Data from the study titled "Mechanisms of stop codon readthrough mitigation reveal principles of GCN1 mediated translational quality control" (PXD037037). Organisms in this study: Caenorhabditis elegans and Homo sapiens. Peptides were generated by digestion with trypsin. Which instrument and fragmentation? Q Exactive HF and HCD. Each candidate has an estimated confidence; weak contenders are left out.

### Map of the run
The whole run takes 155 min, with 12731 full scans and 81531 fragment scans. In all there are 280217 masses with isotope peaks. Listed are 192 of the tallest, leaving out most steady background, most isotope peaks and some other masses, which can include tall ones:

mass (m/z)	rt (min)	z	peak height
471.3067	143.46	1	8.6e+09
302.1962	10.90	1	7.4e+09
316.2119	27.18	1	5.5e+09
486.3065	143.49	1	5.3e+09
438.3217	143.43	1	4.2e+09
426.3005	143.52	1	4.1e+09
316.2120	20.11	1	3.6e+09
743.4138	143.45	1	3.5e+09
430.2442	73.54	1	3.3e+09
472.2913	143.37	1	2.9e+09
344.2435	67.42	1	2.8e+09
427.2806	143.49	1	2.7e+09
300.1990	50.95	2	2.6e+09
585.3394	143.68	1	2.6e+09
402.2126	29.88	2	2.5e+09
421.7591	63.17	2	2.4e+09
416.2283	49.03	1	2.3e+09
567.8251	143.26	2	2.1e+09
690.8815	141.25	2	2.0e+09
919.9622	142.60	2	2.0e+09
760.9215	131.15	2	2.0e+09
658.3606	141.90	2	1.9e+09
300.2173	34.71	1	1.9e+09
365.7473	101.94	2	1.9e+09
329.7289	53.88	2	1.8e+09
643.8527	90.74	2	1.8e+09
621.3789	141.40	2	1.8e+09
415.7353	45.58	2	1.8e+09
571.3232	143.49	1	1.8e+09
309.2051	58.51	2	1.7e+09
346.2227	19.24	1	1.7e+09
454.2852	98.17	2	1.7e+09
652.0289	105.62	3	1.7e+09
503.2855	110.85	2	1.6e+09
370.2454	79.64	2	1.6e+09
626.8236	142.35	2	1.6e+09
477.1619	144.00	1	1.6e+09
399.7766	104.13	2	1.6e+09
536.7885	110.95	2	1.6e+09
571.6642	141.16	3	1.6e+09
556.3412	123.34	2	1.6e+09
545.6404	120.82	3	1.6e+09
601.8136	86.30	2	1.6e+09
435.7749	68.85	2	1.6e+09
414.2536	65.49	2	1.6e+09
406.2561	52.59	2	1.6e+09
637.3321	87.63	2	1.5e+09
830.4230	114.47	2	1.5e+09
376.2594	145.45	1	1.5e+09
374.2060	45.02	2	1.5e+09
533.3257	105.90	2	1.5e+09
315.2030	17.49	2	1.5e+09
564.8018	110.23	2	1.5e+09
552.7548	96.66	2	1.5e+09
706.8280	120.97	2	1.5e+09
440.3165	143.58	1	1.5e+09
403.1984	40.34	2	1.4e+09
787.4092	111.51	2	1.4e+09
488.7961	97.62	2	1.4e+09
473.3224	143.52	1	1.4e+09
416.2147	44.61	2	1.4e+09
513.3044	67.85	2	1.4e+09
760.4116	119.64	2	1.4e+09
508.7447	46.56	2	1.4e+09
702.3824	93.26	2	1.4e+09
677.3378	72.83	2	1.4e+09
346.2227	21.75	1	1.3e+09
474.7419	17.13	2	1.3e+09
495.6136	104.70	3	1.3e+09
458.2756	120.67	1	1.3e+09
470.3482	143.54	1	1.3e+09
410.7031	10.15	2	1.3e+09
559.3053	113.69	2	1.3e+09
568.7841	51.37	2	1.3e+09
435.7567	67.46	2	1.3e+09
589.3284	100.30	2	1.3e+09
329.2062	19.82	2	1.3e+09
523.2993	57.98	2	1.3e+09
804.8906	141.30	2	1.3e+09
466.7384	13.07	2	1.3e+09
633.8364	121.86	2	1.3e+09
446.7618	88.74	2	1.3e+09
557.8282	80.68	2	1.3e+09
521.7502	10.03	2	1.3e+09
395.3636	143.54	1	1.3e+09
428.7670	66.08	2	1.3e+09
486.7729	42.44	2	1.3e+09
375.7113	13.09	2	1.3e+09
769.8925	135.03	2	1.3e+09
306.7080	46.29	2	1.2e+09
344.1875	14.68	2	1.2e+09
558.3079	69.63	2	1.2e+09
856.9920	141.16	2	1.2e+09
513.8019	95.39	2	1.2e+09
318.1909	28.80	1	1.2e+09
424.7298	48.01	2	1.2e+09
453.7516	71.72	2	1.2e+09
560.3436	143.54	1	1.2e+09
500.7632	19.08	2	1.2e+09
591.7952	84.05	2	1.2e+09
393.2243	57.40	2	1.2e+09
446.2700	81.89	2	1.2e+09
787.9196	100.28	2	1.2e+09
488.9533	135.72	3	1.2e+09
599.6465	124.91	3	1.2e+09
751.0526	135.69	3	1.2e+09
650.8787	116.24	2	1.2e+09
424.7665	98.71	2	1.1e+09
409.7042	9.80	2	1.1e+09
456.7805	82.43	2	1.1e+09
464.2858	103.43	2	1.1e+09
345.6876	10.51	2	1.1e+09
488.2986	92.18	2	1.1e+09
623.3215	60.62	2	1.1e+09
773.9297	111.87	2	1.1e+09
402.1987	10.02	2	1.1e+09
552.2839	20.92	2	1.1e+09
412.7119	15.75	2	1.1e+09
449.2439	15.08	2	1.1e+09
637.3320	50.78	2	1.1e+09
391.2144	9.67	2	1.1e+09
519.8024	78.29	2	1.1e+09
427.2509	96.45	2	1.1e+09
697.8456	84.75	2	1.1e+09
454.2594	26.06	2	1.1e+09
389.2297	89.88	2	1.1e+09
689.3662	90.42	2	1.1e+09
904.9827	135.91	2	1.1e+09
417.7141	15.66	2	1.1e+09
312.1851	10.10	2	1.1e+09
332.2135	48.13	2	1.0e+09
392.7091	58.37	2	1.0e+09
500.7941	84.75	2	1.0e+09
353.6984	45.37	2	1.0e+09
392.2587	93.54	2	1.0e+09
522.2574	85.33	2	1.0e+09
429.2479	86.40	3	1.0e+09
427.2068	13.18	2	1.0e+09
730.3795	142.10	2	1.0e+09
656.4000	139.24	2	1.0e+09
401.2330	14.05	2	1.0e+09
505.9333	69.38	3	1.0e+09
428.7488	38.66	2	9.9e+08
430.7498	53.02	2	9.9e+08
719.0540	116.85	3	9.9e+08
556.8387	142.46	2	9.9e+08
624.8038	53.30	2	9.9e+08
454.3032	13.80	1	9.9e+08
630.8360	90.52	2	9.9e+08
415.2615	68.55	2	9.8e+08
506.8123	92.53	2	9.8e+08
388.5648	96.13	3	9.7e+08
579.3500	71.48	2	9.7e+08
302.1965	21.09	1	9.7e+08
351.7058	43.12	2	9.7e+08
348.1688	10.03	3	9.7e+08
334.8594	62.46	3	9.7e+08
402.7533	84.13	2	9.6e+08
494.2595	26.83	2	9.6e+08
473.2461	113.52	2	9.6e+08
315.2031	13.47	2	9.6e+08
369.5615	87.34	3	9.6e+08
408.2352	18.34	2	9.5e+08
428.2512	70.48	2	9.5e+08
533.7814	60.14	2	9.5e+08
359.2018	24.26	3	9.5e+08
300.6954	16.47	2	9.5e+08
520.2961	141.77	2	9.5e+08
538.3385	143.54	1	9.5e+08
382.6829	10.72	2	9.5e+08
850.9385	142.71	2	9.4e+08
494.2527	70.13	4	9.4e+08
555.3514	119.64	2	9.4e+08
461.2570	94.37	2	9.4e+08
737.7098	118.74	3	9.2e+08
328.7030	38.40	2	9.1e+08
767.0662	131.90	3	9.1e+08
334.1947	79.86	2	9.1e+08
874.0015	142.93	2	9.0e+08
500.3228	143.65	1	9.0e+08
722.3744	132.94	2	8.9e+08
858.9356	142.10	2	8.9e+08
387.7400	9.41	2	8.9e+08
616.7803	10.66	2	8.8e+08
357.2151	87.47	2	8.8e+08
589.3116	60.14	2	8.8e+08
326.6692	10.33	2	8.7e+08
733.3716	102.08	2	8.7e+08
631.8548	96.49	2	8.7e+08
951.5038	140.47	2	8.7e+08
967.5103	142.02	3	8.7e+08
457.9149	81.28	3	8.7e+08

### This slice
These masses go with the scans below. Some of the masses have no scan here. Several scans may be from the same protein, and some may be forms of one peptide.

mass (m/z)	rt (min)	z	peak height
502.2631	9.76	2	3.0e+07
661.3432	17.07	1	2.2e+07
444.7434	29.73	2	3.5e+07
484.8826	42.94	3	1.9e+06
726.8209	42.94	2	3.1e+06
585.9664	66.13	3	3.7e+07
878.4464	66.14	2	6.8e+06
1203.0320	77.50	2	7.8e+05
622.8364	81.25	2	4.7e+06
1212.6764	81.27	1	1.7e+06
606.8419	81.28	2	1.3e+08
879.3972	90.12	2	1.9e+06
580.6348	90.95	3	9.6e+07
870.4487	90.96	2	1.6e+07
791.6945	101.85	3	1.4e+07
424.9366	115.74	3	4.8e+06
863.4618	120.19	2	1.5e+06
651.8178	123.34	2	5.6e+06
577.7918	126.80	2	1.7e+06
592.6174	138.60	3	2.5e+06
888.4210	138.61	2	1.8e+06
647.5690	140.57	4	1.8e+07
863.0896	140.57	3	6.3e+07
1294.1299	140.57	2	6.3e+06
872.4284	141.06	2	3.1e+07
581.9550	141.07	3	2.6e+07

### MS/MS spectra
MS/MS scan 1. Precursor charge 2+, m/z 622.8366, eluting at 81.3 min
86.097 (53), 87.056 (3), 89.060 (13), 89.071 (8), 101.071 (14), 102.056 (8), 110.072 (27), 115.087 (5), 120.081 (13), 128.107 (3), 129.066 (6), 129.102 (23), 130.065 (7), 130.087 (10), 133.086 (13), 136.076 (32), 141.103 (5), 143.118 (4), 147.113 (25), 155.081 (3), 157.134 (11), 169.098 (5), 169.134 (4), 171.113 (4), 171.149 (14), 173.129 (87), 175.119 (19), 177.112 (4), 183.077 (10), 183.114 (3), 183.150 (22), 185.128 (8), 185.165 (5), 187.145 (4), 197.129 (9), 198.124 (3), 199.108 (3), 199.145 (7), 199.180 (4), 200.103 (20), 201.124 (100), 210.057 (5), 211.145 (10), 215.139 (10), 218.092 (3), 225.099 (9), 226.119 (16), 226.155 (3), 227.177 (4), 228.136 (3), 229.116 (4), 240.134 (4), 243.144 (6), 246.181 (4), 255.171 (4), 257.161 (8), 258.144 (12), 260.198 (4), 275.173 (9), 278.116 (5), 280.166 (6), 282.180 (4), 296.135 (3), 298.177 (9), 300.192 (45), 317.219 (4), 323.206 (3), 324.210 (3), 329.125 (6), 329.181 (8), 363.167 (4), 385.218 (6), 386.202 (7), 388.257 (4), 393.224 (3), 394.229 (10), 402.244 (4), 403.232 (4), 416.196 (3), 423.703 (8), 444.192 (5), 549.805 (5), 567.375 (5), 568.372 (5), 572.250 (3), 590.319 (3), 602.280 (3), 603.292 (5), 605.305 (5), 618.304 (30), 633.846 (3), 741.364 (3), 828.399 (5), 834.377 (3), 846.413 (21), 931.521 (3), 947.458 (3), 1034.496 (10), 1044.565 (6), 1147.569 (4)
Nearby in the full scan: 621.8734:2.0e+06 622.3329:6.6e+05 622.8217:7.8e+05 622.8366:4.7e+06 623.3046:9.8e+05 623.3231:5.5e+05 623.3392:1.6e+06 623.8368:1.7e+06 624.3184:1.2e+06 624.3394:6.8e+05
Fragment assignments:
147.113 → y1 +K
275.173 → y2 +Q
403.232 → y3 +Q
846.413 → y6 +PQW[Dioxidation]
201.124 → b2 +TV
300.192 → b3 +V
129.102 → y1-H2O
130.087 → y1-NH3
257.161 → y2-H2O
258.144 → y2-NH3
385.218 → y3-H2O
386.202 → y3-NH3
603.292 → y4-H2O
183.114 → b2-H2O
282.180 → b3-H2O
173.129 → a2
444.192 → int(PQW[Dioxidation])
572.250 → int(PQW[Dioxidation]Q)
101.071 → immonium Q
Peptide: TVVVPQW[Dioxidation]QQK
P(correct): 0.85
Protein: Vitellogenin-2 (vit-2, P05690) (or a close relative)

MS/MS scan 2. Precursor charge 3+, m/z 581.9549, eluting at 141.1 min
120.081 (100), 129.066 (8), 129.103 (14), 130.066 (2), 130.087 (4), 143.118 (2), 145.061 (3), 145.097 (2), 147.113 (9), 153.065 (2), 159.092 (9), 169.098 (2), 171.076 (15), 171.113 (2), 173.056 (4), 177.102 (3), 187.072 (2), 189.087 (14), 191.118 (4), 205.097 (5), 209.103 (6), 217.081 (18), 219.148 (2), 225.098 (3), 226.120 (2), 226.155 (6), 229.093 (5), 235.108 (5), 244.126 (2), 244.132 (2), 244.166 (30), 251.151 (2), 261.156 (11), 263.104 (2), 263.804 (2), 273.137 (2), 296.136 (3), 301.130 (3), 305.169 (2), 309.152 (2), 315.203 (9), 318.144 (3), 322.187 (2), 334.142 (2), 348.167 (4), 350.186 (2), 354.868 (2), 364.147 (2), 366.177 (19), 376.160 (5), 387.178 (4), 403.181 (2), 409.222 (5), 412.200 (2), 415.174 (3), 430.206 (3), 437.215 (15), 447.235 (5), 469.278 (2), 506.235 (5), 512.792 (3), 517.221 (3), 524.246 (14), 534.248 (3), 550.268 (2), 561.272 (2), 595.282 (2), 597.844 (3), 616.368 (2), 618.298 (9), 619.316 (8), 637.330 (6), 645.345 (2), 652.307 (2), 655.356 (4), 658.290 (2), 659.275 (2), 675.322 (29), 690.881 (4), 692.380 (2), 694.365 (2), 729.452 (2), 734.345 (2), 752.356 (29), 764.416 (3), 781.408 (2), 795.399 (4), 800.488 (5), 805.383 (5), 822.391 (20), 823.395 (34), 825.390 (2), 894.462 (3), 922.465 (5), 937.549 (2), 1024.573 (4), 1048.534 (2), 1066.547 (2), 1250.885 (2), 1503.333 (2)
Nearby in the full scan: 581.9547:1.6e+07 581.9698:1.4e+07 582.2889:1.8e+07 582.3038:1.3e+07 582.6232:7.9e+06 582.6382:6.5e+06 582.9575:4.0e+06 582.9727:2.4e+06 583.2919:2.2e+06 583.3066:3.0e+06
Fragment assignments:
147.113 → y1 +K
261.156 → y2 +N
447.235 → y3 +W
561.272 → y4 +N
618.298 → y5 +G
675.322 → y6 +G
822.391 → y7 +F
366.177 → b3 +DLH
437.215 → b4 +A
524.246 → b5 +S
637.330 → b6 +L
752.356 → b7 +D
823.395 → b8 +A
412.200 → b8++
922.465 → b9 +V
129.103 → y1-H2O
130.087 → y1-NH3
244.132 → y2-NH3
430.206 → y3-NH3
658.290 → y6-NH3
403.181 → y7-NH3++
348.167 → b3-H2O
506.235 → b5-H2O
619.316 → b6-H2O
734.345 → b7-H2O
805.383 → b8-H2O
409.222 → a4
795.399 → a8
143.118 → int(AV-CO)
171.113 → int(AV)
177.102 → int(FG-CO)
187.072 → int(DA)
205.097 → int(FG)
209.103 → int(HA)
229.093 → int(GGN)
251.151 → int(LH)
273.137 → int(NW-CO)
296.136 → int(HAS)
301.130 → int(NW)
322.187 → int(LHA)
376.160 → int(FGGN)
415.174 → int(NWN)
120.081 → immonium F
159.092 → immonium W
Peptide: DLHASLDAVFGGNWNK
P(correct): 0.99
Protein: Vitellogenin-2 (vit-2, P05690) (or a close relative)
Probably co-isolated: TDFADGISHALTSIAPK, 3+, precursor 581.97. Ions: b2 217.081, y2 244.166, y3 315.203, y6 616.368, y7 729.452, y8 800.488, y9 937.549, y10 1024.573

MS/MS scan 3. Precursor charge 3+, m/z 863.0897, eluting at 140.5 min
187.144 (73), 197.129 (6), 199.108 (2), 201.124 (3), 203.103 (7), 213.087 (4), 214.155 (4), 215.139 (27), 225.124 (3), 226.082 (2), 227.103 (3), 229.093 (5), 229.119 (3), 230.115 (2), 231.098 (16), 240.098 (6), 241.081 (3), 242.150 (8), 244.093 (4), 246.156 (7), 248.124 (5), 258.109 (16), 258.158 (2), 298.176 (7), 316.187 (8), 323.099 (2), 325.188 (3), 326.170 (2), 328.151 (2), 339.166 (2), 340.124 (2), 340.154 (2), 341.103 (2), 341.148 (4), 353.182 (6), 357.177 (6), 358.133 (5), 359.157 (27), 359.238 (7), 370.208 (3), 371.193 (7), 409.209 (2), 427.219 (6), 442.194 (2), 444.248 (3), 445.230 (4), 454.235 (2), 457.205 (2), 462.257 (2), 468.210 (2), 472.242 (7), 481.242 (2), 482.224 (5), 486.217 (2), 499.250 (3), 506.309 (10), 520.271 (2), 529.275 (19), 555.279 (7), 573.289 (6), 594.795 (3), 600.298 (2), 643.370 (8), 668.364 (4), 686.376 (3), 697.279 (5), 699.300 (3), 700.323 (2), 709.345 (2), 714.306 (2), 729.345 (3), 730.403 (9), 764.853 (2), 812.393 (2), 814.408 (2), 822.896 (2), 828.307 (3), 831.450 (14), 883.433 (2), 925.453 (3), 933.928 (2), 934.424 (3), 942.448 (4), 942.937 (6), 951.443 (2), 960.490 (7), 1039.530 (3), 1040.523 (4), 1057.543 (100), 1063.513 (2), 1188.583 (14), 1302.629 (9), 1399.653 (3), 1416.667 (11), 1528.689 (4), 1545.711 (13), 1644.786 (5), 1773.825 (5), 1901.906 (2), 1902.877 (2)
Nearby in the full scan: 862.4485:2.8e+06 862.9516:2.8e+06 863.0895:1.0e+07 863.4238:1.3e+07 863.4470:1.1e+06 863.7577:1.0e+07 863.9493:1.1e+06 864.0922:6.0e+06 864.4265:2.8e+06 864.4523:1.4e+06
Fragment assignments:
246.156 → y2 +AR
359.238 → y3 +L
506.309 → y4 +F
643.370 → y5 +H
730.403 → y6 +S
831.450 → y7 +T
960.490 → y8 +E
1057.543 → y9 +P
529.275 → y9++
1188.583 → y10 +M
594.795 → y10++
1302.629 → y11 +N
1416.667 → y12 +N
1545.711 → y13 +E
1644.786 → y14 +V
822.896 → y14++
1773.825 → y15 +E
951.443 → y16++ +Q
215.139 → b2 +TI
316.187 → b3 +T
445.230 → b4 +E
573.289 → b5 +Q
686.376 → b6 +I
1039.530 → y9-H2O
1040.523 → y9-NH3
520.271 → y9-H2O++
700.323 → y12-NH3++
1528.689 → y13-NH3
764.853 → y13-NH3++
942.448 → y16-H2O++
942.937 → y16-NH3++
1063.513 → y18-NH3++
197.129 → b2-H2O
298.176 → b3-H2O
427.219 → b4-H2O
555.279 → b5-H2O
668.364 → b6-H2O
187.144 → a2
199.108 → int(PE-CO)
201.124 → int(EV-CO)
203.103 → int(TE-CO)
213.087 → int(TE-H2O)
214.155 → int(QI-CO)
226.082 → int(EN-H2O)
227.103 → int(PE)
229.093 → int(NN)
229.119 → int(EV)
230.115 → int(EQ-CO)
231.098 → int(TE)
240.098 → int(EQ-H2O)
242.150 → int(QI)
244.093 → int(EN)
258.109 → int(EQ)
328.151 → int(PET)
339.166 → int(QEV-H2O)
340.124 → int(ENN-H2O)
341.148 → int(TEQ-H2O)
353.182 → int(EQI-H2O)
357.177 → int(QEV)
358.133 → int(ENN)
359.157 → int(TEQ)
370.208 → int(QIQ)
371.193 → int(EQI)
457.205 → int(VENN)
472.242 → int(ITEQ)
486.217 → int(QEVE)
499.250 → int(EQIQ)
Peptide: TITEQIQEVENNMPETSHFLAR
P(correct): 0.99
Protein: Vitellogenin-2 (vit-2, P05690)

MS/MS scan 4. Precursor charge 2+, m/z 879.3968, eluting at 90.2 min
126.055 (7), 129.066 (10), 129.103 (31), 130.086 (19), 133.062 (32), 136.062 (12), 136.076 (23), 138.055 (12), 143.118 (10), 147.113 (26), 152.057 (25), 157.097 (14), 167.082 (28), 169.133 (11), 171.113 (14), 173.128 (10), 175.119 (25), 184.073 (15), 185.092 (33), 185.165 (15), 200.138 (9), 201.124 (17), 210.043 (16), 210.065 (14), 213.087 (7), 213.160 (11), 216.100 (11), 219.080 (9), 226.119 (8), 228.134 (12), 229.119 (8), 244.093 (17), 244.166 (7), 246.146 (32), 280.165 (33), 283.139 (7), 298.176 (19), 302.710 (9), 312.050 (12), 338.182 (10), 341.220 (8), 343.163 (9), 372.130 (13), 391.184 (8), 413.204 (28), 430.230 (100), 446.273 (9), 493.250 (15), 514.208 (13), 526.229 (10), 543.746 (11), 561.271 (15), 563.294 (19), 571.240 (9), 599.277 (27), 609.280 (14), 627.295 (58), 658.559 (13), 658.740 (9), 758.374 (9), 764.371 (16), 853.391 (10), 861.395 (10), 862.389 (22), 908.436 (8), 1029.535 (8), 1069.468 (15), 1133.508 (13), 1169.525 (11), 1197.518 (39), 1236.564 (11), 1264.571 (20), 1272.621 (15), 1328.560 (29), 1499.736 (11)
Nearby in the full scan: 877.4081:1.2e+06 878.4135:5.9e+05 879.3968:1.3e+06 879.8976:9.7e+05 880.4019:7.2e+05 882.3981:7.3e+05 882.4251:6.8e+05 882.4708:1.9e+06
Fragment assignments:
133.062 → y1 +N
246.146 → y2 +L
430.230 → y4 +PS
561.271 → y5 +M
219.080 → b2 +M[Oxidation]A
514.208 → b5 +ASH
627.295 → b6 +L
853.391 → b8 +PE
1069.468 → b10 +SE
1197.518 → b11 +Q
1328.560 → b12 +M
228.134 → y2-H2O
229.119 → y2-NH3
413.204 → y4-NH3
226.119 → b3-CH4SO
563.294 → b6-CH4SO
609.280 → b6-H2O
526.229 → b10-H2O++
1264.571 → b12-CH4SO
1169.525 → a11
280.165 → int(PSL-H2O)
298.176 → int(PSL)
338.182 → int(SHL)
571.240 → int(PESEQ)
Peptide: M[Oxidation]AASHLPESEQMPSLN
P(correct): 0.98
Protein: Vitellogenin-2 (vit-2, P05690)

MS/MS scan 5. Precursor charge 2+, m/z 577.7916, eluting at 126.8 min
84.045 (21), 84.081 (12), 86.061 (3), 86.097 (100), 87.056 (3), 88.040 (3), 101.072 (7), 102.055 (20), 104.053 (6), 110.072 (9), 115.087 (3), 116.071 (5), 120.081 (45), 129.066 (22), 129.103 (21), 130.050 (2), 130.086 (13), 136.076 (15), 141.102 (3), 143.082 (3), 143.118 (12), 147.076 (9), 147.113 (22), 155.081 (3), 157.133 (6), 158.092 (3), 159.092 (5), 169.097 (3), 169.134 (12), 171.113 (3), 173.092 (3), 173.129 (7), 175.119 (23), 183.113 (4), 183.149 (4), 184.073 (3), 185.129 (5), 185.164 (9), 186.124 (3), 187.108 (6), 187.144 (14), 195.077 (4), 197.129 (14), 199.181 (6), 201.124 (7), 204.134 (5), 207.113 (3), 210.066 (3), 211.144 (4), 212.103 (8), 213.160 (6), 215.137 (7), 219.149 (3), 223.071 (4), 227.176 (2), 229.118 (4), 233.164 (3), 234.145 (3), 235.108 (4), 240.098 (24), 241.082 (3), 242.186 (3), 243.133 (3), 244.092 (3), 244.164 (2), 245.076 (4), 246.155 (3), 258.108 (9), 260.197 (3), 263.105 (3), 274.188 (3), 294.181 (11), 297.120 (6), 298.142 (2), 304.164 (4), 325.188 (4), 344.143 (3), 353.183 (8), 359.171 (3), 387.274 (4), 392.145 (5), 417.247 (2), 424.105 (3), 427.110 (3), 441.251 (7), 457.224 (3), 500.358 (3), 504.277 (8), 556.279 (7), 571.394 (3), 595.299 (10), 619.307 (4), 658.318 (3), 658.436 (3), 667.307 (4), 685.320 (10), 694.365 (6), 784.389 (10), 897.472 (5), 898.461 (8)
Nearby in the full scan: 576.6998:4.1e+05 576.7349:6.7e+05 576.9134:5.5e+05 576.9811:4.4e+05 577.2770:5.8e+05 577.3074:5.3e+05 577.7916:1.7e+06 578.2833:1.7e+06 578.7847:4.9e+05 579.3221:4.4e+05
Fragment assignments:
147.113 → y1 +K
294.181 → y2 +F
441.251 → y3 +F
556.279 → y4 +D
685.320 → y5 +E
784.389 → y6 +V
897.472 → y7 +L
258.108 → b2 +EQ
129.103 → y1-H2O
130.086 → y1-NH3
667.307 → y5-H2O
240.098 → b2-H2O
241.082 → b2-NH3
353.183 → b3-H2O
102.055 → a1
344.143 → int(VED)
392.145 → int(EDF)
84.045 → immonium E-H2O
84.081 → immonium K-NH3
86.097 → immonium L/I
88.040 → immonium D
101.072 → immonium Q
120.081 → immonium F
Peptide: EQLVEDFFK
P(correct): 0.99
Protein: Vitellogenin-2 (vit-2, P05690) (or a close relative)

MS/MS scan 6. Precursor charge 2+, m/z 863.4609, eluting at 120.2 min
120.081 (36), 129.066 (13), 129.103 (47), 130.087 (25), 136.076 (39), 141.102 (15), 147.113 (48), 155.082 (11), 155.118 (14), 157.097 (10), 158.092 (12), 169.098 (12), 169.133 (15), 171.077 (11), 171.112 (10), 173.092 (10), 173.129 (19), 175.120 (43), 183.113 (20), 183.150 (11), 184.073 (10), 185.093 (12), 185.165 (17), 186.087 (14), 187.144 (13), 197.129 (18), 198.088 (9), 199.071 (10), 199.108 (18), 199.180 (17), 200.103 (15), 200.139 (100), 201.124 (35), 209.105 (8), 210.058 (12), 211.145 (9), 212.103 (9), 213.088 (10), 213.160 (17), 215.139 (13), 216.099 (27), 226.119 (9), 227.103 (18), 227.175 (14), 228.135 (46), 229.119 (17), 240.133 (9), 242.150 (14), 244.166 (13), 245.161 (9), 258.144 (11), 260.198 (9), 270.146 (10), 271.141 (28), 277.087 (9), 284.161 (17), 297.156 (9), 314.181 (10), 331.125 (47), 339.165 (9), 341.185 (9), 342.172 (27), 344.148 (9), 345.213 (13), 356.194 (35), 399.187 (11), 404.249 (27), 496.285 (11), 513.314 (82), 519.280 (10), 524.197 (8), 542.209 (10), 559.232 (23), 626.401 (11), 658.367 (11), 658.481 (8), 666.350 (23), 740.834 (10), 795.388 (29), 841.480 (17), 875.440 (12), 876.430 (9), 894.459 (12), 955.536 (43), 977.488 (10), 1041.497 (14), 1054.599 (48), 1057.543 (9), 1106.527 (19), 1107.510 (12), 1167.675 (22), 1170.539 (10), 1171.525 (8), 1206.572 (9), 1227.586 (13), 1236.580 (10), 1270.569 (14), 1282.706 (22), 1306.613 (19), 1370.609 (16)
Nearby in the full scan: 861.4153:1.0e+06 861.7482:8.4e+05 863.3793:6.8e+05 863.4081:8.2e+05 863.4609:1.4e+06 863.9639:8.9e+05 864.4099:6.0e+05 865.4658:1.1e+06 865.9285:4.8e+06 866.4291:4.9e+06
Fragment assignments:
175.120 → y1 +R
513.314 → y4 +PIQ
626.401 → y5 +I
841.480 → y7 +SQ
955.536 → y8 +N
1054.599 → y9 +V
1167.675 → y10 +I
1282.706 → y11 +D
216.099 → b2 +TN
331.125 → b3 +D
559.232 → b5 +LD
158.092 → y1-NH3
496.285 → y4-NH3
198.088 → b2-H2O
199.071 → b2-NH3
542.209 → b5-NH3
344.148 → int(DLD)
Peptide: TNDLDIVNSQIPIQR
P(correct): 0.99
Protein: EGF-like domain-containing protein (C05D12.3, Q6A4V9)

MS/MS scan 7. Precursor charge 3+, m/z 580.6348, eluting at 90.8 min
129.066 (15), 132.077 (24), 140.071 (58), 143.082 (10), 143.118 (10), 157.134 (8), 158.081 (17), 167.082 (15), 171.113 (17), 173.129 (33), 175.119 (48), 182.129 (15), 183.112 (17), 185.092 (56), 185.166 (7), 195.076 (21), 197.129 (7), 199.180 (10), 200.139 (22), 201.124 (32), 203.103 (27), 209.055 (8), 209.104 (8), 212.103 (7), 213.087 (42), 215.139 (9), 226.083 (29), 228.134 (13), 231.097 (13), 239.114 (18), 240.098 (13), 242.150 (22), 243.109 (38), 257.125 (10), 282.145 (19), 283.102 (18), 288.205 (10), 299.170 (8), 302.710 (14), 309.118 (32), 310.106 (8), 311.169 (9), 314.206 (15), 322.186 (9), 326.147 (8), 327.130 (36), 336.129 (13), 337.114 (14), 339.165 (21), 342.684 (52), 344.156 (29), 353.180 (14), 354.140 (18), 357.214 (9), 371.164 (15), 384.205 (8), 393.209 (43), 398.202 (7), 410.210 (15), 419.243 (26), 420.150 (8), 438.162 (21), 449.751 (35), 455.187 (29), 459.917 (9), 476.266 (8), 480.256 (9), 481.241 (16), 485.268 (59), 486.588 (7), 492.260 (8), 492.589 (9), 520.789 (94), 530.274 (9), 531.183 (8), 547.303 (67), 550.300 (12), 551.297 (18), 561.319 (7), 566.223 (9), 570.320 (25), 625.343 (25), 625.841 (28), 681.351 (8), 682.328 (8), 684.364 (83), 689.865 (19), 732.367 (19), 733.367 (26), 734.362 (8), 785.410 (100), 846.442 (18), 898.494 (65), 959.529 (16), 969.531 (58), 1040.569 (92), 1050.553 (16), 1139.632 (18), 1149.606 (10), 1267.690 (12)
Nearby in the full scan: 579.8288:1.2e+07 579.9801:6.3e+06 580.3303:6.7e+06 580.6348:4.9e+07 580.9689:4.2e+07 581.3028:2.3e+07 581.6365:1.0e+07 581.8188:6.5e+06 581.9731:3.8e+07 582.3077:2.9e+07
Fragment assignments:
175.119 → y1 +R
288.205 → y2 +I
419.243 → y3 +M
547.303 → y4 +Q
684.364 → y5 +H
342.684 → y5++
785.410 → y6 +T
393.209 → y6++
898.494 → y7 +L
449.751 → y7++
969.531 → y8 +A
485.268 → y8++
1040.569 → y9 +A
520.789 → y9++
1139.632 → y10 +V
570.320 → y10++
1267.690 → y11 +Q
231.097 → b2 +ET
530.274 → y4-NH3
384.205 → y6-H2O++
476.266 → y8-H2O++
561.319 → y10-H2O++
625.343 → y11-H2O++
625.841 → y11-NH3++
689.865 → y12-NH3++
213.087 → b2-H2O
327.130 → b3-H2O
455.187 → b4-H2O
203.103 → a2
143.082 → int(AA)
143.118 → int(VA-CO)
171.113 → int(VA)
197.129 → int(LT-H2O)
200.139 → int(QV-CO)
215.139 → int(LT)
228.134 → int(QV)
239.114 → int(TH)
242.150 → int(VAA)
243.109 → int(NQ)
257.125 → int(QQ)
299.170 → int(QVA)
326.147 → int(TNQ-H2O)
344.156 → int(TNQ)
357.214 → int(AALT)
480.256 → int(LTHQ)
Peptide: ETNQQVAALTHQMIR
P(correct): 0.99
Protein: Vitellogenin-2 (vit-2, P05690) (or a close relative)

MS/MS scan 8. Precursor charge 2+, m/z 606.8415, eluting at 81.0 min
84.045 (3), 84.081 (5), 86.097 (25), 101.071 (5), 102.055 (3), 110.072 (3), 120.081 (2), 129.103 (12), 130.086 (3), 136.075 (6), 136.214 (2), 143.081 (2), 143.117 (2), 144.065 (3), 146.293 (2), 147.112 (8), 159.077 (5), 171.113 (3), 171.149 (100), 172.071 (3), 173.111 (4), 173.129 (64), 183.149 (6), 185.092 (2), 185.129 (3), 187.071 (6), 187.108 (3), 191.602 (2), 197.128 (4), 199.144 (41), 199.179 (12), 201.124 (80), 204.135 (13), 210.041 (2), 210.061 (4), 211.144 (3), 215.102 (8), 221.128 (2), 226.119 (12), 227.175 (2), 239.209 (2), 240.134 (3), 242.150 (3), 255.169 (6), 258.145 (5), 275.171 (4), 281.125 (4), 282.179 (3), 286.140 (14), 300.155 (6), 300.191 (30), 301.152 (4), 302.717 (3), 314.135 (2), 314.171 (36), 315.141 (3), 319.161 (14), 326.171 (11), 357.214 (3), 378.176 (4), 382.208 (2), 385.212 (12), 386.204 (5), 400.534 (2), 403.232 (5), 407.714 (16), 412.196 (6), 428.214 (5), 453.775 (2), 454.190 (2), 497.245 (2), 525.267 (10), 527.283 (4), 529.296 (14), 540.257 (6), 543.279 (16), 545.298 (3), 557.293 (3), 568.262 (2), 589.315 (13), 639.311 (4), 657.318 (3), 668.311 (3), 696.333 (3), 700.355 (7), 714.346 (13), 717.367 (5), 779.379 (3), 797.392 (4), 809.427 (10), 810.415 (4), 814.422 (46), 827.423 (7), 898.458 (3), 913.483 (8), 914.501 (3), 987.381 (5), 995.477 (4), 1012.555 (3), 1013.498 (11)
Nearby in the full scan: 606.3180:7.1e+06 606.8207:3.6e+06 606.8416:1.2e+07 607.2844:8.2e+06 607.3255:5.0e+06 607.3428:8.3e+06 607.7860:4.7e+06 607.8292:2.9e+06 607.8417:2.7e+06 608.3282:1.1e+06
Compared with scan 1, this peptide measures about 31.99 Da lighter. Recurring here: that scan's b2, b3, y1, y2 and y3. Moved by the same mass: that scan's y6 to 814.422.
Fragment assignments:
147.112 → y1 +K
275.171 → y2 +Q
403.232 → y3 +Q
589.315 → y4 +W
717.367 → y5 +Q
814.422 → y6 +P
407.714 → y6++
913.483 → y7 +V
1012.555 → y8 +V
201.124 → b2 +TV
300.191 → b3 +V
129.103 → y1-H2O
130.086 → y1-NH3
258.145 → y2-NH3
386.204 → y3-NH3
797.392 → y6-NH3
282.179 → b3-H2O
173.129 → a2
412.196 → int(PQW)
540.257 → int(PQWQ)
668.311 → int(PQWQQ)
84.045 → immonium Q-NH3
84.081 → immonium K-NH3
101.071 → immonium Q
Peptide: TVVVPQWQQK
P(correct): 0.99
Protein: Vitellogenin-2 (vit-2, P05690) (or a close relative)

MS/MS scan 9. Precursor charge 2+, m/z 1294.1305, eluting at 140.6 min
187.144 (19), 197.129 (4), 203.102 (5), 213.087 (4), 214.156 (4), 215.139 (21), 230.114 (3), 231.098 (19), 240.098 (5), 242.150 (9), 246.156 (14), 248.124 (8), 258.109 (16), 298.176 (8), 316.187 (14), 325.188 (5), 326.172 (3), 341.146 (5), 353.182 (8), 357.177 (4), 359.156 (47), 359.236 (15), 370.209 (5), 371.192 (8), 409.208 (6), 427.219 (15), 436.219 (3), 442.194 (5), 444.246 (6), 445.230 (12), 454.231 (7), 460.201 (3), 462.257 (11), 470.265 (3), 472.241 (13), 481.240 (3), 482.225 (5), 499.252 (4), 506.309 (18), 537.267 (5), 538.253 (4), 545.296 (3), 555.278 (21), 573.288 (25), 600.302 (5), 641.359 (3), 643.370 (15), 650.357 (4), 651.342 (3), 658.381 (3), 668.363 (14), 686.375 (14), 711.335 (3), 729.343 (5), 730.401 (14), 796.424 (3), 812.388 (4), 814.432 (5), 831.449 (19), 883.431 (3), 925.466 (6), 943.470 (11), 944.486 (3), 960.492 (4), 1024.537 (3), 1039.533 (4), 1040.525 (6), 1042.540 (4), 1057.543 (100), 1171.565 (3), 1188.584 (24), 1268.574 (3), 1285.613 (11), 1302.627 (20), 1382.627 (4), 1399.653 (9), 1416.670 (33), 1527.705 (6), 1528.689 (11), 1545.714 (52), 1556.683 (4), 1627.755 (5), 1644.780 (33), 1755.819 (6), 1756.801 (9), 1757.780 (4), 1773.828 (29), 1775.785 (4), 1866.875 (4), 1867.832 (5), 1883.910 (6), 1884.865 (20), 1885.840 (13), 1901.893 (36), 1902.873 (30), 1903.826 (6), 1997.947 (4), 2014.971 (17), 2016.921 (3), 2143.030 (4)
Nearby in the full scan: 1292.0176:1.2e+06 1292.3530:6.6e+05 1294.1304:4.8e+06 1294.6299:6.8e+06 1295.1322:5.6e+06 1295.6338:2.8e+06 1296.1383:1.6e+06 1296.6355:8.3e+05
Same neutral mass as scan 3, in a different charge state and at about the same time. Recurring here: scan 3's y8, y9, y10, y11, y12, y13, y14 and y15.
Fragment assignments:
246.156 → y2 +AR
359.236 → y3 +L
506.309 → y4 +F
643.370 → y5 +H
730.401 → y6 +S
831.449 → y7 +T
960.492 → y8 +E
1057.543 → y9 +P
1188.584 → y10 +M
1302.627 → y11 +N
1416.670 → y12 +N
1545.714 → y13 +E
1644.780 → y14 +V
1773.828 → y15 +E
1901.893 → y16 +Q
2014.971 → y17 +I
2143.030 → y18 +Q
215.139 → b2 +TI
316.187 → b3 +T
445.230 → b4 +E
573.288 → b5 +Q
686.375 → b6 +I
814.432 → b7 +Q
943.470 → b8 +E
1042.540 → b9 +V
1627.755 → b14
1756.801 → b15 +E
1039.533 → y9-H2O
1040.525 → y9-NH3
1527.705 → y13-H2O
1528.689 → y13-NH3
1755.819 → y15-H2O
1884.865 → y16-NH3
1997.947 → y17-NH3
197.129 → b2-H2O
298.176 → b3-H2O
427.219 → b4-H2O
555.278 → b5-H2O
668.363 → b6-H2O
796.424 → b7-H2O
925.466 → b8-H2O
1024.537 → b9-H2O
187.144 → a2
545.296 → a5
658.381 → a6
203.102 → int(TE-CO)
213.087 → int(TE-H2O)
214.156 → int(QI-CO)
230.114 → int(EQ-CO)
231.098 → int(TE)
240.098 → int(EQ-H2O)
242.150 → int(QI)
258.109 → int(EQ)
341.146 → int(TEQ-H2O)
353.182 → int(EQI-H2O)
357.177 → int(QEV)
359.156 → int(TEQ)
370.209 → int(QIQ)
371.192 → int(EQI)
470.265 → int(IQEV)
472.241 → int(ITEQ)
499.252 → int(EQIQ)
Peptide: TITEQIQEVENNMPETSHFLAR
P(correct): 0.99
Protein: Vitellogenin-2 (vit-2, P05690)

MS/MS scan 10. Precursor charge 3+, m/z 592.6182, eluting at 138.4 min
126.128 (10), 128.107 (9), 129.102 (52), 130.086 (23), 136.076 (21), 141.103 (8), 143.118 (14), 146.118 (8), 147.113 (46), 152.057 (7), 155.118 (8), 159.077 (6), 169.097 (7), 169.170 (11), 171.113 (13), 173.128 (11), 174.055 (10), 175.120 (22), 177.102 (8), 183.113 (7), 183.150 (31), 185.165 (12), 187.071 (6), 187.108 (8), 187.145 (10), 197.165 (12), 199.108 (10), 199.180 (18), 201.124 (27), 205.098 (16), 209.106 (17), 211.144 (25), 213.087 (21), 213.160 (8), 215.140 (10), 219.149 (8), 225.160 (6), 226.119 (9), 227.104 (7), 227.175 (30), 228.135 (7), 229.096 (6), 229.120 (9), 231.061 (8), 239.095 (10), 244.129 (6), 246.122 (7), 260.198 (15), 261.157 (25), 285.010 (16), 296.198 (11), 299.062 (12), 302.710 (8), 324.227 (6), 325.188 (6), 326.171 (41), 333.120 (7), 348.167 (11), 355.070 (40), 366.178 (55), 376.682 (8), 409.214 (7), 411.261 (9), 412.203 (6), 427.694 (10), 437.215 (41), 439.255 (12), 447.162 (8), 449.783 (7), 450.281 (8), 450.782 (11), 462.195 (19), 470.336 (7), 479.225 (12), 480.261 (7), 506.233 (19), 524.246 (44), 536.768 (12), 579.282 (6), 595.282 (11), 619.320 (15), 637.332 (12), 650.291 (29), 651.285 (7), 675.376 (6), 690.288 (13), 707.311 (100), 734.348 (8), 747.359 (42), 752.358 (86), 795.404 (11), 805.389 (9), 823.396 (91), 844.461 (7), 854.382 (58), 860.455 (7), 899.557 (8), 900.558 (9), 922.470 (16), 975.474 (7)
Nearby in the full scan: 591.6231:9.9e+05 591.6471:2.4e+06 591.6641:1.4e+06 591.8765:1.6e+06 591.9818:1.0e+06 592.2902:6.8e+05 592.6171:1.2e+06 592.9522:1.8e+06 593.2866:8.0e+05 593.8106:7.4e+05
Compared with scan 2, the neutral mass is about 31.99 Da heavier. Recurring here: scan 2's b5, b6, b7, b8, b8++, b9, y1 and y2. Shifted by that mass: that scan's y3 to 479.225, y5 to 650.291, y6 to 707.311, y7 to 854.382.
Fragment assignments:
147.113 → y1 +K
261.157 → y2 +N
479.225 → y3 +W[Dioxidation]
650.291 → y5 +GN
707.311 → y6 +G
854.382 → y7 +F
427.694 → y7++
229.120 → b2 +DL
366.178 → b3 +H
437.215 → b4 +A
524.246 → b5 +S
637.332 → b6 +L
752.358 → b7 +D
376.682 → b7++
823.396 → b8 +A
412.203 → b8++
922.470 → b9 +V
129.102 → y1-H2O
130.086 → y1-NH3
244.129 → y2-NH3
462.195 → y3-NH3
690.288 → y6-NH3
348.167 → b3-H2O
506.233 → b5-H2O
619.320 → b6-H2O
734.348 → b7-H2O
805.389 → b8-H2O
201.124 → a2
795.404 → a8
143.118 → int(AV-CO)
159.077 → int(AS)
171.113 → int(AV)
177.102 → int(FG-CO)
187.071 → int(DA)
205.098 → int(FG)
229.096 → int(GGN)
333.120 → int(NW[Dioxidation])
447.162 → int(NW[Dioxidation]N)
Peptide: DLHASLDAVFGGNW[Dioxidation]NK
P(correct): 0.90
Protein: Vitellogenin-2 (vit-2, P05690) (or a close relative)

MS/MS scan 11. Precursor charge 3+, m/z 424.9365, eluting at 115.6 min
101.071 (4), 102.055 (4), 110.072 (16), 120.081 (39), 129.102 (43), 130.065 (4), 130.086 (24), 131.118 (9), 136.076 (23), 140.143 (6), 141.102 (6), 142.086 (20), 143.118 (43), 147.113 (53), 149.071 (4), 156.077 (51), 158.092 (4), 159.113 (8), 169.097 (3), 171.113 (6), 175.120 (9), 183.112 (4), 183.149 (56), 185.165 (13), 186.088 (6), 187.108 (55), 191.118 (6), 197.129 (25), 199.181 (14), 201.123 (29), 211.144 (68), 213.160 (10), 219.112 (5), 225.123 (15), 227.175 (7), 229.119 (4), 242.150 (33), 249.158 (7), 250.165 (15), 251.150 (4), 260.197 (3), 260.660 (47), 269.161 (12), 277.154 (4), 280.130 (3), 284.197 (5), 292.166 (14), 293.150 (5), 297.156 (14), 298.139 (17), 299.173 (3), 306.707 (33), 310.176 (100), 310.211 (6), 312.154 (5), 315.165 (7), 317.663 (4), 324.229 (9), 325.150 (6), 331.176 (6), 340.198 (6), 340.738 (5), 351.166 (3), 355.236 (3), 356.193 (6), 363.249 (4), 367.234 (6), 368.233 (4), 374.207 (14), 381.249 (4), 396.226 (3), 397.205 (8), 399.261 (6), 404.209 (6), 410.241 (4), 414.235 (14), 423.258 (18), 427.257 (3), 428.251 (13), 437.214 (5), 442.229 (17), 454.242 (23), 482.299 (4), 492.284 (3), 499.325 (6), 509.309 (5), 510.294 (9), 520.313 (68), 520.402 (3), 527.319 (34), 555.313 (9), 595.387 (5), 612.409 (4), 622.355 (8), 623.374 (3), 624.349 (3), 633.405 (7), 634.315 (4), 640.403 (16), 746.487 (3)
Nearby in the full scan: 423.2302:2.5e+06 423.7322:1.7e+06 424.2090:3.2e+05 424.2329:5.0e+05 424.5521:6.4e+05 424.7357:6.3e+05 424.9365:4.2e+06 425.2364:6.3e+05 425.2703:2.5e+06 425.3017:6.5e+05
Fragment assignments:
147.113 → y1 +K
310.176 → y2 +Y
423.258 → y3 +I
520.313 → y4 +P
260.660 → y4++
746.487 → y6 +LL
242.150 → b2 +IQ
428.251 → b3 +K[Carboxymethyl]
527.319 → b4 +V
640.403 → b5 +L
129.102 → y1-H2O
130.086 → y1-NH3
292.166 → y2-H2O
293.150 → y2-NH3
225.123 → b2-NH3
410.241 → b3-H2O
509.309 → b4-H2O
510.294 → b4-NH3
623.374 → b5-NH3
499.325 → a4
612.409 → a5
324.229 → int(LLP)
374.207 → int(PIY)
399.261 → int(K[Carboxymethyl]VL)
414.235 → int(QK[Carboxymethyl]V)
101.071 → immonium Q
136.076 → immonium Y
Peptide: IQK[Carboxymethyl]VLLPIYK
P(correct): 0.75
Protein: Vitellogenin-2 (vit-2, P05690) (or a close relative), if the peptide is right

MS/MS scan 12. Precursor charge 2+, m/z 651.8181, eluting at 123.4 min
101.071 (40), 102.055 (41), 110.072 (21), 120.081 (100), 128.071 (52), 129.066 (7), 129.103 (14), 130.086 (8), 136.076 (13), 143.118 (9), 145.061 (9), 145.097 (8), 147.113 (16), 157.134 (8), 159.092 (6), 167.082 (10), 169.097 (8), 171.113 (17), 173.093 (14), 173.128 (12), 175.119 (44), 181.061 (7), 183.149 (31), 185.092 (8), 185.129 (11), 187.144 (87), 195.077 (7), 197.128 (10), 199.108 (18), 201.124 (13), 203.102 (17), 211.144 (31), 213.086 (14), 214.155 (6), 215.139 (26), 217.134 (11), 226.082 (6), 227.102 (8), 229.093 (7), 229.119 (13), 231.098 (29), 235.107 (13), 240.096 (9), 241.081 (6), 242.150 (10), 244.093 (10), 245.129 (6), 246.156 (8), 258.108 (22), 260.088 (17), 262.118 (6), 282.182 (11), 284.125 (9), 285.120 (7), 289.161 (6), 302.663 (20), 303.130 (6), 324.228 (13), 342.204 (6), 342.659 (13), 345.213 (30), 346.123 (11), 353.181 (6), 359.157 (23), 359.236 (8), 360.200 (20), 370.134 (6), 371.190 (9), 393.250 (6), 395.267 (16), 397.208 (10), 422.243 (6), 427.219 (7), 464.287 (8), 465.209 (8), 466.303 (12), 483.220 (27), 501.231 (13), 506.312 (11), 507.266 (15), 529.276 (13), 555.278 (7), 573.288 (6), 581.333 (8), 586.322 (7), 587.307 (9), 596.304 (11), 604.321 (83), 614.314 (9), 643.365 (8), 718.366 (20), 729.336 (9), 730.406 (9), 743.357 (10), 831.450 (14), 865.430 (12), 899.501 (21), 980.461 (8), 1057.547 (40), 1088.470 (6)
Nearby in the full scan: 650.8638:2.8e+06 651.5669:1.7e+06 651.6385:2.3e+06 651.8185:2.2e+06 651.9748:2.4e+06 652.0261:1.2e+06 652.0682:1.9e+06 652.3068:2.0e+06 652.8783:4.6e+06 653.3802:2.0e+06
Compared with scan 9, the neutral mass is about 1284.62 Da lighter. Shared peaks include scan 9's y2, y3, y4, y5, y6, y7 and y9.
Fragment assignments:
175.119 → y1 +R
246.156 → y2 +A
359.236 → y3 +L
506.312 → y4 +F
643.365 → y5 +H
730.406 → y6 +S
831.450 → y7 +T
1057.547 → y9 +PE
529.276 → y9++
102.055 → immonium E
110.072 → immonium H
120.081 → immonium F
Peptide: NMPETSHFLAR
P(correct): 0.98
Protein: Vitellogenin-2 (vit-2, P05690)

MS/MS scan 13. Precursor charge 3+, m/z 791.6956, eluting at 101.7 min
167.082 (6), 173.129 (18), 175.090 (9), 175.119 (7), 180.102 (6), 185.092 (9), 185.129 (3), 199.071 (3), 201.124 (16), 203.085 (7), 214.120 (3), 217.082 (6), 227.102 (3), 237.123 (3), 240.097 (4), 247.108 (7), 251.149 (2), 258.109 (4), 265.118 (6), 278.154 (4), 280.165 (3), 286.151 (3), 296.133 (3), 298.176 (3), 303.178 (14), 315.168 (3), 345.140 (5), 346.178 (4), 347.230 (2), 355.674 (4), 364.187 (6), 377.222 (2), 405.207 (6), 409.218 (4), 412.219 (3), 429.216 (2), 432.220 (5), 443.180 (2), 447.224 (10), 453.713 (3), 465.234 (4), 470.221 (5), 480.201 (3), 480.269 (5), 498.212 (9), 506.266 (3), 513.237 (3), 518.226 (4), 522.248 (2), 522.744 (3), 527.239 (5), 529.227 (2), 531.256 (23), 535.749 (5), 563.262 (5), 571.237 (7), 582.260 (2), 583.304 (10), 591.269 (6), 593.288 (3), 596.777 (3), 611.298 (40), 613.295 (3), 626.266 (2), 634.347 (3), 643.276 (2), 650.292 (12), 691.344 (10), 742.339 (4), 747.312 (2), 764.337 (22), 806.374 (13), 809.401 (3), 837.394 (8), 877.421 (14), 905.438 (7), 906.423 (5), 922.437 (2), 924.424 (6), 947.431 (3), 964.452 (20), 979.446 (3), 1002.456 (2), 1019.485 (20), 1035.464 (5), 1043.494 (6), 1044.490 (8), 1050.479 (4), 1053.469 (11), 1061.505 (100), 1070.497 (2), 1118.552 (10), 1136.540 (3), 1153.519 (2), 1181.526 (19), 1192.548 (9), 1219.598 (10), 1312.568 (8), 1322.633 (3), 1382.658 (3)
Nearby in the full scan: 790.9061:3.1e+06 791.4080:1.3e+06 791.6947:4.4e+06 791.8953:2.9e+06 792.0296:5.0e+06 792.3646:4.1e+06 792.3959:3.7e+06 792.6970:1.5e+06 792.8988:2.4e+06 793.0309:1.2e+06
Fragment assignments:
175.119 → y1 +R
303.178 → y2 +Q
432.220 → y3 +E
563.262 → y4 +M
650.292 → y5 +S
764.337 → y6 +N
877.421 → y7 +L
964.452 → y8 +S
1061.505 → y9 +P
531.256 → y9++
1192.548 → y10 +M
596.777 → y10++
1050.479 → y18++
203.085 → b2 +MA
498.212 → b5 +ASH
611.298 → b6 +L
837.394 → b8 +PE
924.424 → b9 +S
1053.469 → b10 +E
527.239 → b10++
1181.526 → b11 +Q
591.269 → b11++
1312.568 → b12 +M
286.151 → y2-NH3
747.312 → y6-NH3
947.431 → y8-NH3
1043.494 → y9-H2O
522.248 → y9-H2O++
522.744 → y9-NH3++
480.201 → b5-H2O
593.288 → b6-H2O
906.423 → b9-H2O
453.713 → b9-H2O++
1035.464 → b10-H2O
582.260 → b11-H2O++
175.090 → a2
470.221 → a5
583.304 → a6
809.401 → a8
167.082 → int(PS-H2O)
173.129 → int(SL-CO)
185.092 → int(PS)
199.071 → int(ES-H2O)
201.124 → int(SL)
217.082 → int(ES)
227.102 → int(PE)
240.097 → int(EQ-H2O)
251.149 → int(HL)
258.109 → int(EQ)
280.165 → int(PSL-H2O)
296.133 → int(ASH)
298.176 → int(PSL)
315.168 → int(SLN)
345.140 → int(SEQ)
409.218 → int(ASHL)
412.219 → int(PSLN)
429.216 → int(MPSL)
443.180 → int(PESE)
571.237 → int(PESEQ)
Peptide: MAASHLPESEQMPSLNSMEQR
P(correct): 0.99
Protein: Vitellogenin-2 (vit-2, P05690)

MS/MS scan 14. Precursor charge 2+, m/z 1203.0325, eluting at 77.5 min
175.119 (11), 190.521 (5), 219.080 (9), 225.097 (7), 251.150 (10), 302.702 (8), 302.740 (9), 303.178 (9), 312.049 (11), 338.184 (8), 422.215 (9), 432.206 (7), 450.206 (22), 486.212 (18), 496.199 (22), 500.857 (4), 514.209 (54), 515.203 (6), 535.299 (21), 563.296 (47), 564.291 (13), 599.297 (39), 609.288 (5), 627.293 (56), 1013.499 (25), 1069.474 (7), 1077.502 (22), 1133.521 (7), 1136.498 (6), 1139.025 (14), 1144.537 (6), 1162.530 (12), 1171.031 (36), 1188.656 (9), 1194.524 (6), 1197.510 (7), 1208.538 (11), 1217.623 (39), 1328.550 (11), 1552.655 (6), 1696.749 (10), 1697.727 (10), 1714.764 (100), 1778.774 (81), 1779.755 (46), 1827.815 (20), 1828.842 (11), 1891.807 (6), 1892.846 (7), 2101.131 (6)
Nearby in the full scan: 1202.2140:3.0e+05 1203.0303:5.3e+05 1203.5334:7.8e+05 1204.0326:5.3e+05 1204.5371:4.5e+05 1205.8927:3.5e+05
Relative to scan 4, this peptide measures about 647.27 Da heavier. Recurring here: that scan's b2, b5, b6, b10, b11 and b12. Shifted by that mass: scan 4's y4 to 1077.502 (y9 here), y5 to 1208.538 (y10 here).
Fragment assignments:
175.119 → y1 +R
303.178 → y2 +Q
1077.502 → y9
1208.538 → y10 +M
1552.655 → y13 +SEQ
1778.774 → y15 +PE
219.080 → b2 +M[Oxidation]A
514.209 → b5 +ASH
627.293 → b6 +L
1069.474 → b10
1197.510 → b11 +Q
1328.550 → b12 +M
1013.499 → y9-CH4SO
1144.537 → y10-CH4SO
1714.764 → y15-CH4SO
496.199 → b5-H2O
563.296 → b6-CH4SO
609.288 → b6-H2O
1133.521 → b11-CH4SO
486.212 → a5
599.297 → a6
1171.031 → precursor-CH4SO++
1194.524 → precursor-NH3++
338.184 → int(SHL)
Peptide: M[Oxidation]AASHLPESEQMPSLNSM[Oxidation]EQR
P(correct): 0.90
Protein: Vitellogenin-2 (vit-2, P05690)

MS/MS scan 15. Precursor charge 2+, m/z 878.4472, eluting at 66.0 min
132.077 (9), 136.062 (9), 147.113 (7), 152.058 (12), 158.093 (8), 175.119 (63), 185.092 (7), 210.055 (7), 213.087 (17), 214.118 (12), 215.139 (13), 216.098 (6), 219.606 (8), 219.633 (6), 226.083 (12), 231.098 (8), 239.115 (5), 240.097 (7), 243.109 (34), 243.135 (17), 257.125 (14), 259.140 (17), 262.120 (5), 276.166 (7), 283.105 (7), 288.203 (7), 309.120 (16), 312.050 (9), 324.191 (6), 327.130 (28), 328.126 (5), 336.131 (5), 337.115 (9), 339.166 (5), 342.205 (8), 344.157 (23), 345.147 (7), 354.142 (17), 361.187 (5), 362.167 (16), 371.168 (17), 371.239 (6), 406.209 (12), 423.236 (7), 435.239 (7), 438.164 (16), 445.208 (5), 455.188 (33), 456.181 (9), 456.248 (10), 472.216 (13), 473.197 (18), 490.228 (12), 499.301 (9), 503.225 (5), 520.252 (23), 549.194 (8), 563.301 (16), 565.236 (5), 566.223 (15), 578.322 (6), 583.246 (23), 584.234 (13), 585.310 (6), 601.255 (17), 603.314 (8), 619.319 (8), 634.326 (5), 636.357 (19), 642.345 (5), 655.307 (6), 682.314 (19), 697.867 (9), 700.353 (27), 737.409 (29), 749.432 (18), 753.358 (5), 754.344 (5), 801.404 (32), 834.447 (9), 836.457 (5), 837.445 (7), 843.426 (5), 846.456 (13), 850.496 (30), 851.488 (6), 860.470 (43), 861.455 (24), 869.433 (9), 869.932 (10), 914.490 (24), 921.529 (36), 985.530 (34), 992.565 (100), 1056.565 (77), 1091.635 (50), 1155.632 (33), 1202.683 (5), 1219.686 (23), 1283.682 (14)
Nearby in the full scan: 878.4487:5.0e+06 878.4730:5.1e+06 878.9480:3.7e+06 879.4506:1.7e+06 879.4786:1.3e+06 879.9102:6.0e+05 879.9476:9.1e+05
Relative to scan 7, this peptide measures about 16.00 Da heavier. Recurring here: scan 7's b2, y1 and y2. Shifted by that mass: scan 7's y3 to 435.239, y4 to 563.301, y5 to 700.353, y6 to 801.404, y7 to 914.490.
Fragment assignments:
175.119 → y1 +R
288.203 → y2 +I
435.239 → y3 +M[Oxidation]
563.301 → y4 +Q
700.353 → y5 +H
801.404 → y6 +T
914.490 → y7 +L
985.530 → y8 +A
1056.565 → y9 +A
1155.632 → y10 +V
578.322 → y10++
1283.682 → y11 +Q
642.345 → y11++
231.098 → b2 +ET
345.147 → b3 +N
473.197 → b4 +Q
601.255 → b5 +Q
158.093 → y1-NH3
371.239 → y3-CH4SO
499.301 → y4-CH4SO
636.357 → y5-CH4SO
737.409 → y6-CH4SO
850.496 → y7-CH4SO
921.529 → y8-CH4SO
992.565 → y9-CH4SO
1091.635 → y10-CH4SO
1219.686 → y11-CH4SO
697.867 → y12-NH3++
213.087 → b2-H2O
327.130 → b3-H2O
455.188 → b4-H2O
456.181 → b4-NH3
583.246 → b5-H2O
584.234 → b5-NH3
682.314 → b6-H2O
753.358 → b7-H2O
754.344 → b7-NH3
445.208 → a4
869.433 → precursor-H2O++
869.932 → precursor-NH3++
344.157 → int(TNQ)
371.168 → int(NQQ)
423.236 → int(ALTH)
472.216 → int(TNQQ)
Peptide: ETNQQVAALTHQM[Oxidation]IR
P(correct): 0.99
Protein: Vitellogenin-2 (vit-2, P05690) (or a close relative)

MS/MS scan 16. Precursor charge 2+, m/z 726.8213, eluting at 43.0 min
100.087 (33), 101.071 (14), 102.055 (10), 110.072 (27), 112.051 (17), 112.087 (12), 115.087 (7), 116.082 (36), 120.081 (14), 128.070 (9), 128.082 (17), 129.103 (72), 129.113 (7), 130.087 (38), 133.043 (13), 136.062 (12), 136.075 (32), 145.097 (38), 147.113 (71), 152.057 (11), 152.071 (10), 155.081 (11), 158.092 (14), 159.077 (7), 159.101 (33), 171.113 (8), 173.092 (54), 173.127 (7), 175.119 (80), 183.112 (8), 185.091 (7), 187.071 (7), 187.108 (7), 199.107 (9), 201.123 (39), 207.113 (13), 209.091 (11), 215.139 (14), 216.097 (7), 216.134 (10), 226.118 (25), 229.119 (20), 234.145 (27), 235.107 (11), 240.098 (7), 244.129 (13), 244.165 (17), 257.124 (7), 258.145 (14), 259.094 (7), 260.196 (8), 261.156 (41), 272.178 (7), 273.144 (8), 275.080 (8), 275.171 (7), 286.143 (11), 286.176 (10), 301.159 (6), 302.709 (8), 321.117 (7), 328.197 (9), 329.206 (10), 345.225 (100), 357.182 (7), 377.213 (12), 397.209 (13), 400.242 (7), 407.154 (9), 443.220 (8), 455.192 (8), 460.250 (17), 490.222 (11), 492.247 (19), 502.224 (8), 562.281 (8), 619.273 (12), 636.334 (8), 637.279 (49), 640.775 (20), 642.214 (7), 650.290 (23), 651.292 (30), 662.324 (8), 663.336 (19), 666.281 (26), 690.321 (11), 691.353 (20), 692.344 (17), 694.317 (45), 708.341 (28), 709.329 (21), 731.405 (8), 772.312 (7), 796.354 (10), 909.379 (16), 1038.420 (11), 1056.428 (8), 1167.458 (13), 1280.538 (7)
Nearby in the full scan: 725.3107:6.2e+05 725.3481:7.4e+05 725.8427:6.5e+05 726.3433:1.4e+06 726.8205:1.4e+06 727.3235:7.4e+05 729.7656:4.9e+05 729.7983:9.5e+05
Fragment assignments:
147.113 → y1 +K
234.145 → y2 +S
397.209 → y3 +Y
772.312 → y6 +DME
909.379 → y7 +H
455.192 → y7++
1038.420 → y8 +E
1167.458 → y9 +E
1280.538 → y10 +L
640.775 → y10++
173.092 → b2 +TA
286.176 → b3 +L
796.354 → b7
1056.428 → b9 +ME
129.103 → y1-H2O
130.087 → y1-NH3
216.134 → y2-H2O
155.081 → b2-H2O
145.097 → a2
102.055 → immonium E
110.072 → immonium H
136.075 → immonium Y
Peptide: TALEEHDMEYSK
P(correct): 0.99
Protein: Mitochondrial Ribosomal Protein, Large (mrpl-20, Q9NAG2)

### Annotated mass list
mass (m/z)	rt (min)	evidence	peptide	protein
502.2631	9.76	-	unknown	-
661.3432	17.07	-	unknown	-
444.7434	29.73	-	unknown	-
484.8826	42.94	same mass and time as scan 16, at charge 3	TALEEHDMEYSK	mrpl-20
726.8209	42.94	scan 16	TALEEHDMEYSK	mrpl-20
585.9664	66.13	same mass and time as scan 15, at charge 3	ETNQQVAALTHQM[Oxidation]IR	vit-2 (or a close relative)
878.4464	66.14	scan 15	ETNQQVAALTHQM[Oxidation]IR	vit-2 (or a close relative)
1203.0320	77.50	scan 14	M[Oxidation]AASHLPESEQMPSLNSM[Oxidation]EQR	vit-2
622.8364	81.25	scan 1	TVVVPQW[Dioxidation]QQK	vit-2 (or a close relative)
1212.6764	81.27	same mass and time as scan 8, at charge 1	TVVVPQWQQK	vit-2 (or a close relative)
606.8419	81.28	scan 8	TVVVPQWQQK	vit-2 (or a close relative)
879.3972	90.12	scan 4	M[Oxidation]AASHLPESEQMPSLN	vit-2
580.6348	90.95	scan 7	ETNQQVAALTHQMIR	vit-2 (or a close relative)
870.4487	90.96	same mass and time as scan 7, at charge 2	ETNQQVAALTHQMIR	vit-2 (or a close relative)
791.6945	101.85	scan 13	MAASHLPESEQMPSLNSMEQR	vit-2
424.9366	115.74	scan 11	IQK[Carboxymethyl]VLLPIYK (uncertain)	vit-2 (or a close relative), if the peptide is right
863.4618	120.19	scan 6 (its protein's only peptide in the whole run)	TNDLDIVNSQIPIQR	C05D12.3 (rests on one peptide)
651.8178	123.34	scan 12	NMPETSHFLAR	vit-2
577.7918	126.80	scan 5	EQLVEDFFK	vit-2 (or a close relative)
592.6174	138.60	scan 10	DLHASLDAVFGGNW[Dioxidation]NK	vit-2 (or a close relative)
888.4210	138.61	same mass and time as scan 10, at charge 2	DLHASLDAVFGGNW[Dioxidation]NK	vit-2 (or a close relative)
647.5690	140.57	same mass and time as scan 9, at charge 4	TITEQIQEVENNMPETSHFLAR	vit-2
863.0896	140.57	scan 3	TITEQIQEVENNMPETSHFLAR	vit-2
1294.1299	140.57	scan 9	TITEQIQEVENNMPETSHFLAR	vit-2
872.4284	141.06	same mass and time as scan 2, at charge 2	DLHASLDAVFGGNWNK	vit-2 (or a close relative)
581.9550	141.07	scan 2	DLHASLDAVFGGNWNK	vit-2 (or a close relative)

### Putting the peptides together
- Scans 1, 2, 3, 4, 5, 7, 8, 9, 10, 12, 13, 14 and 15: 8 peptides of Vitellogenin-2 (vit-2, P05690). These scans cover residues 77-97, 306-314, 338-359, 604-618, 686-701 and 963-972 of its 1613 residues. 4 of the peptides could also come from a close relative. Scan 11 may belong here too.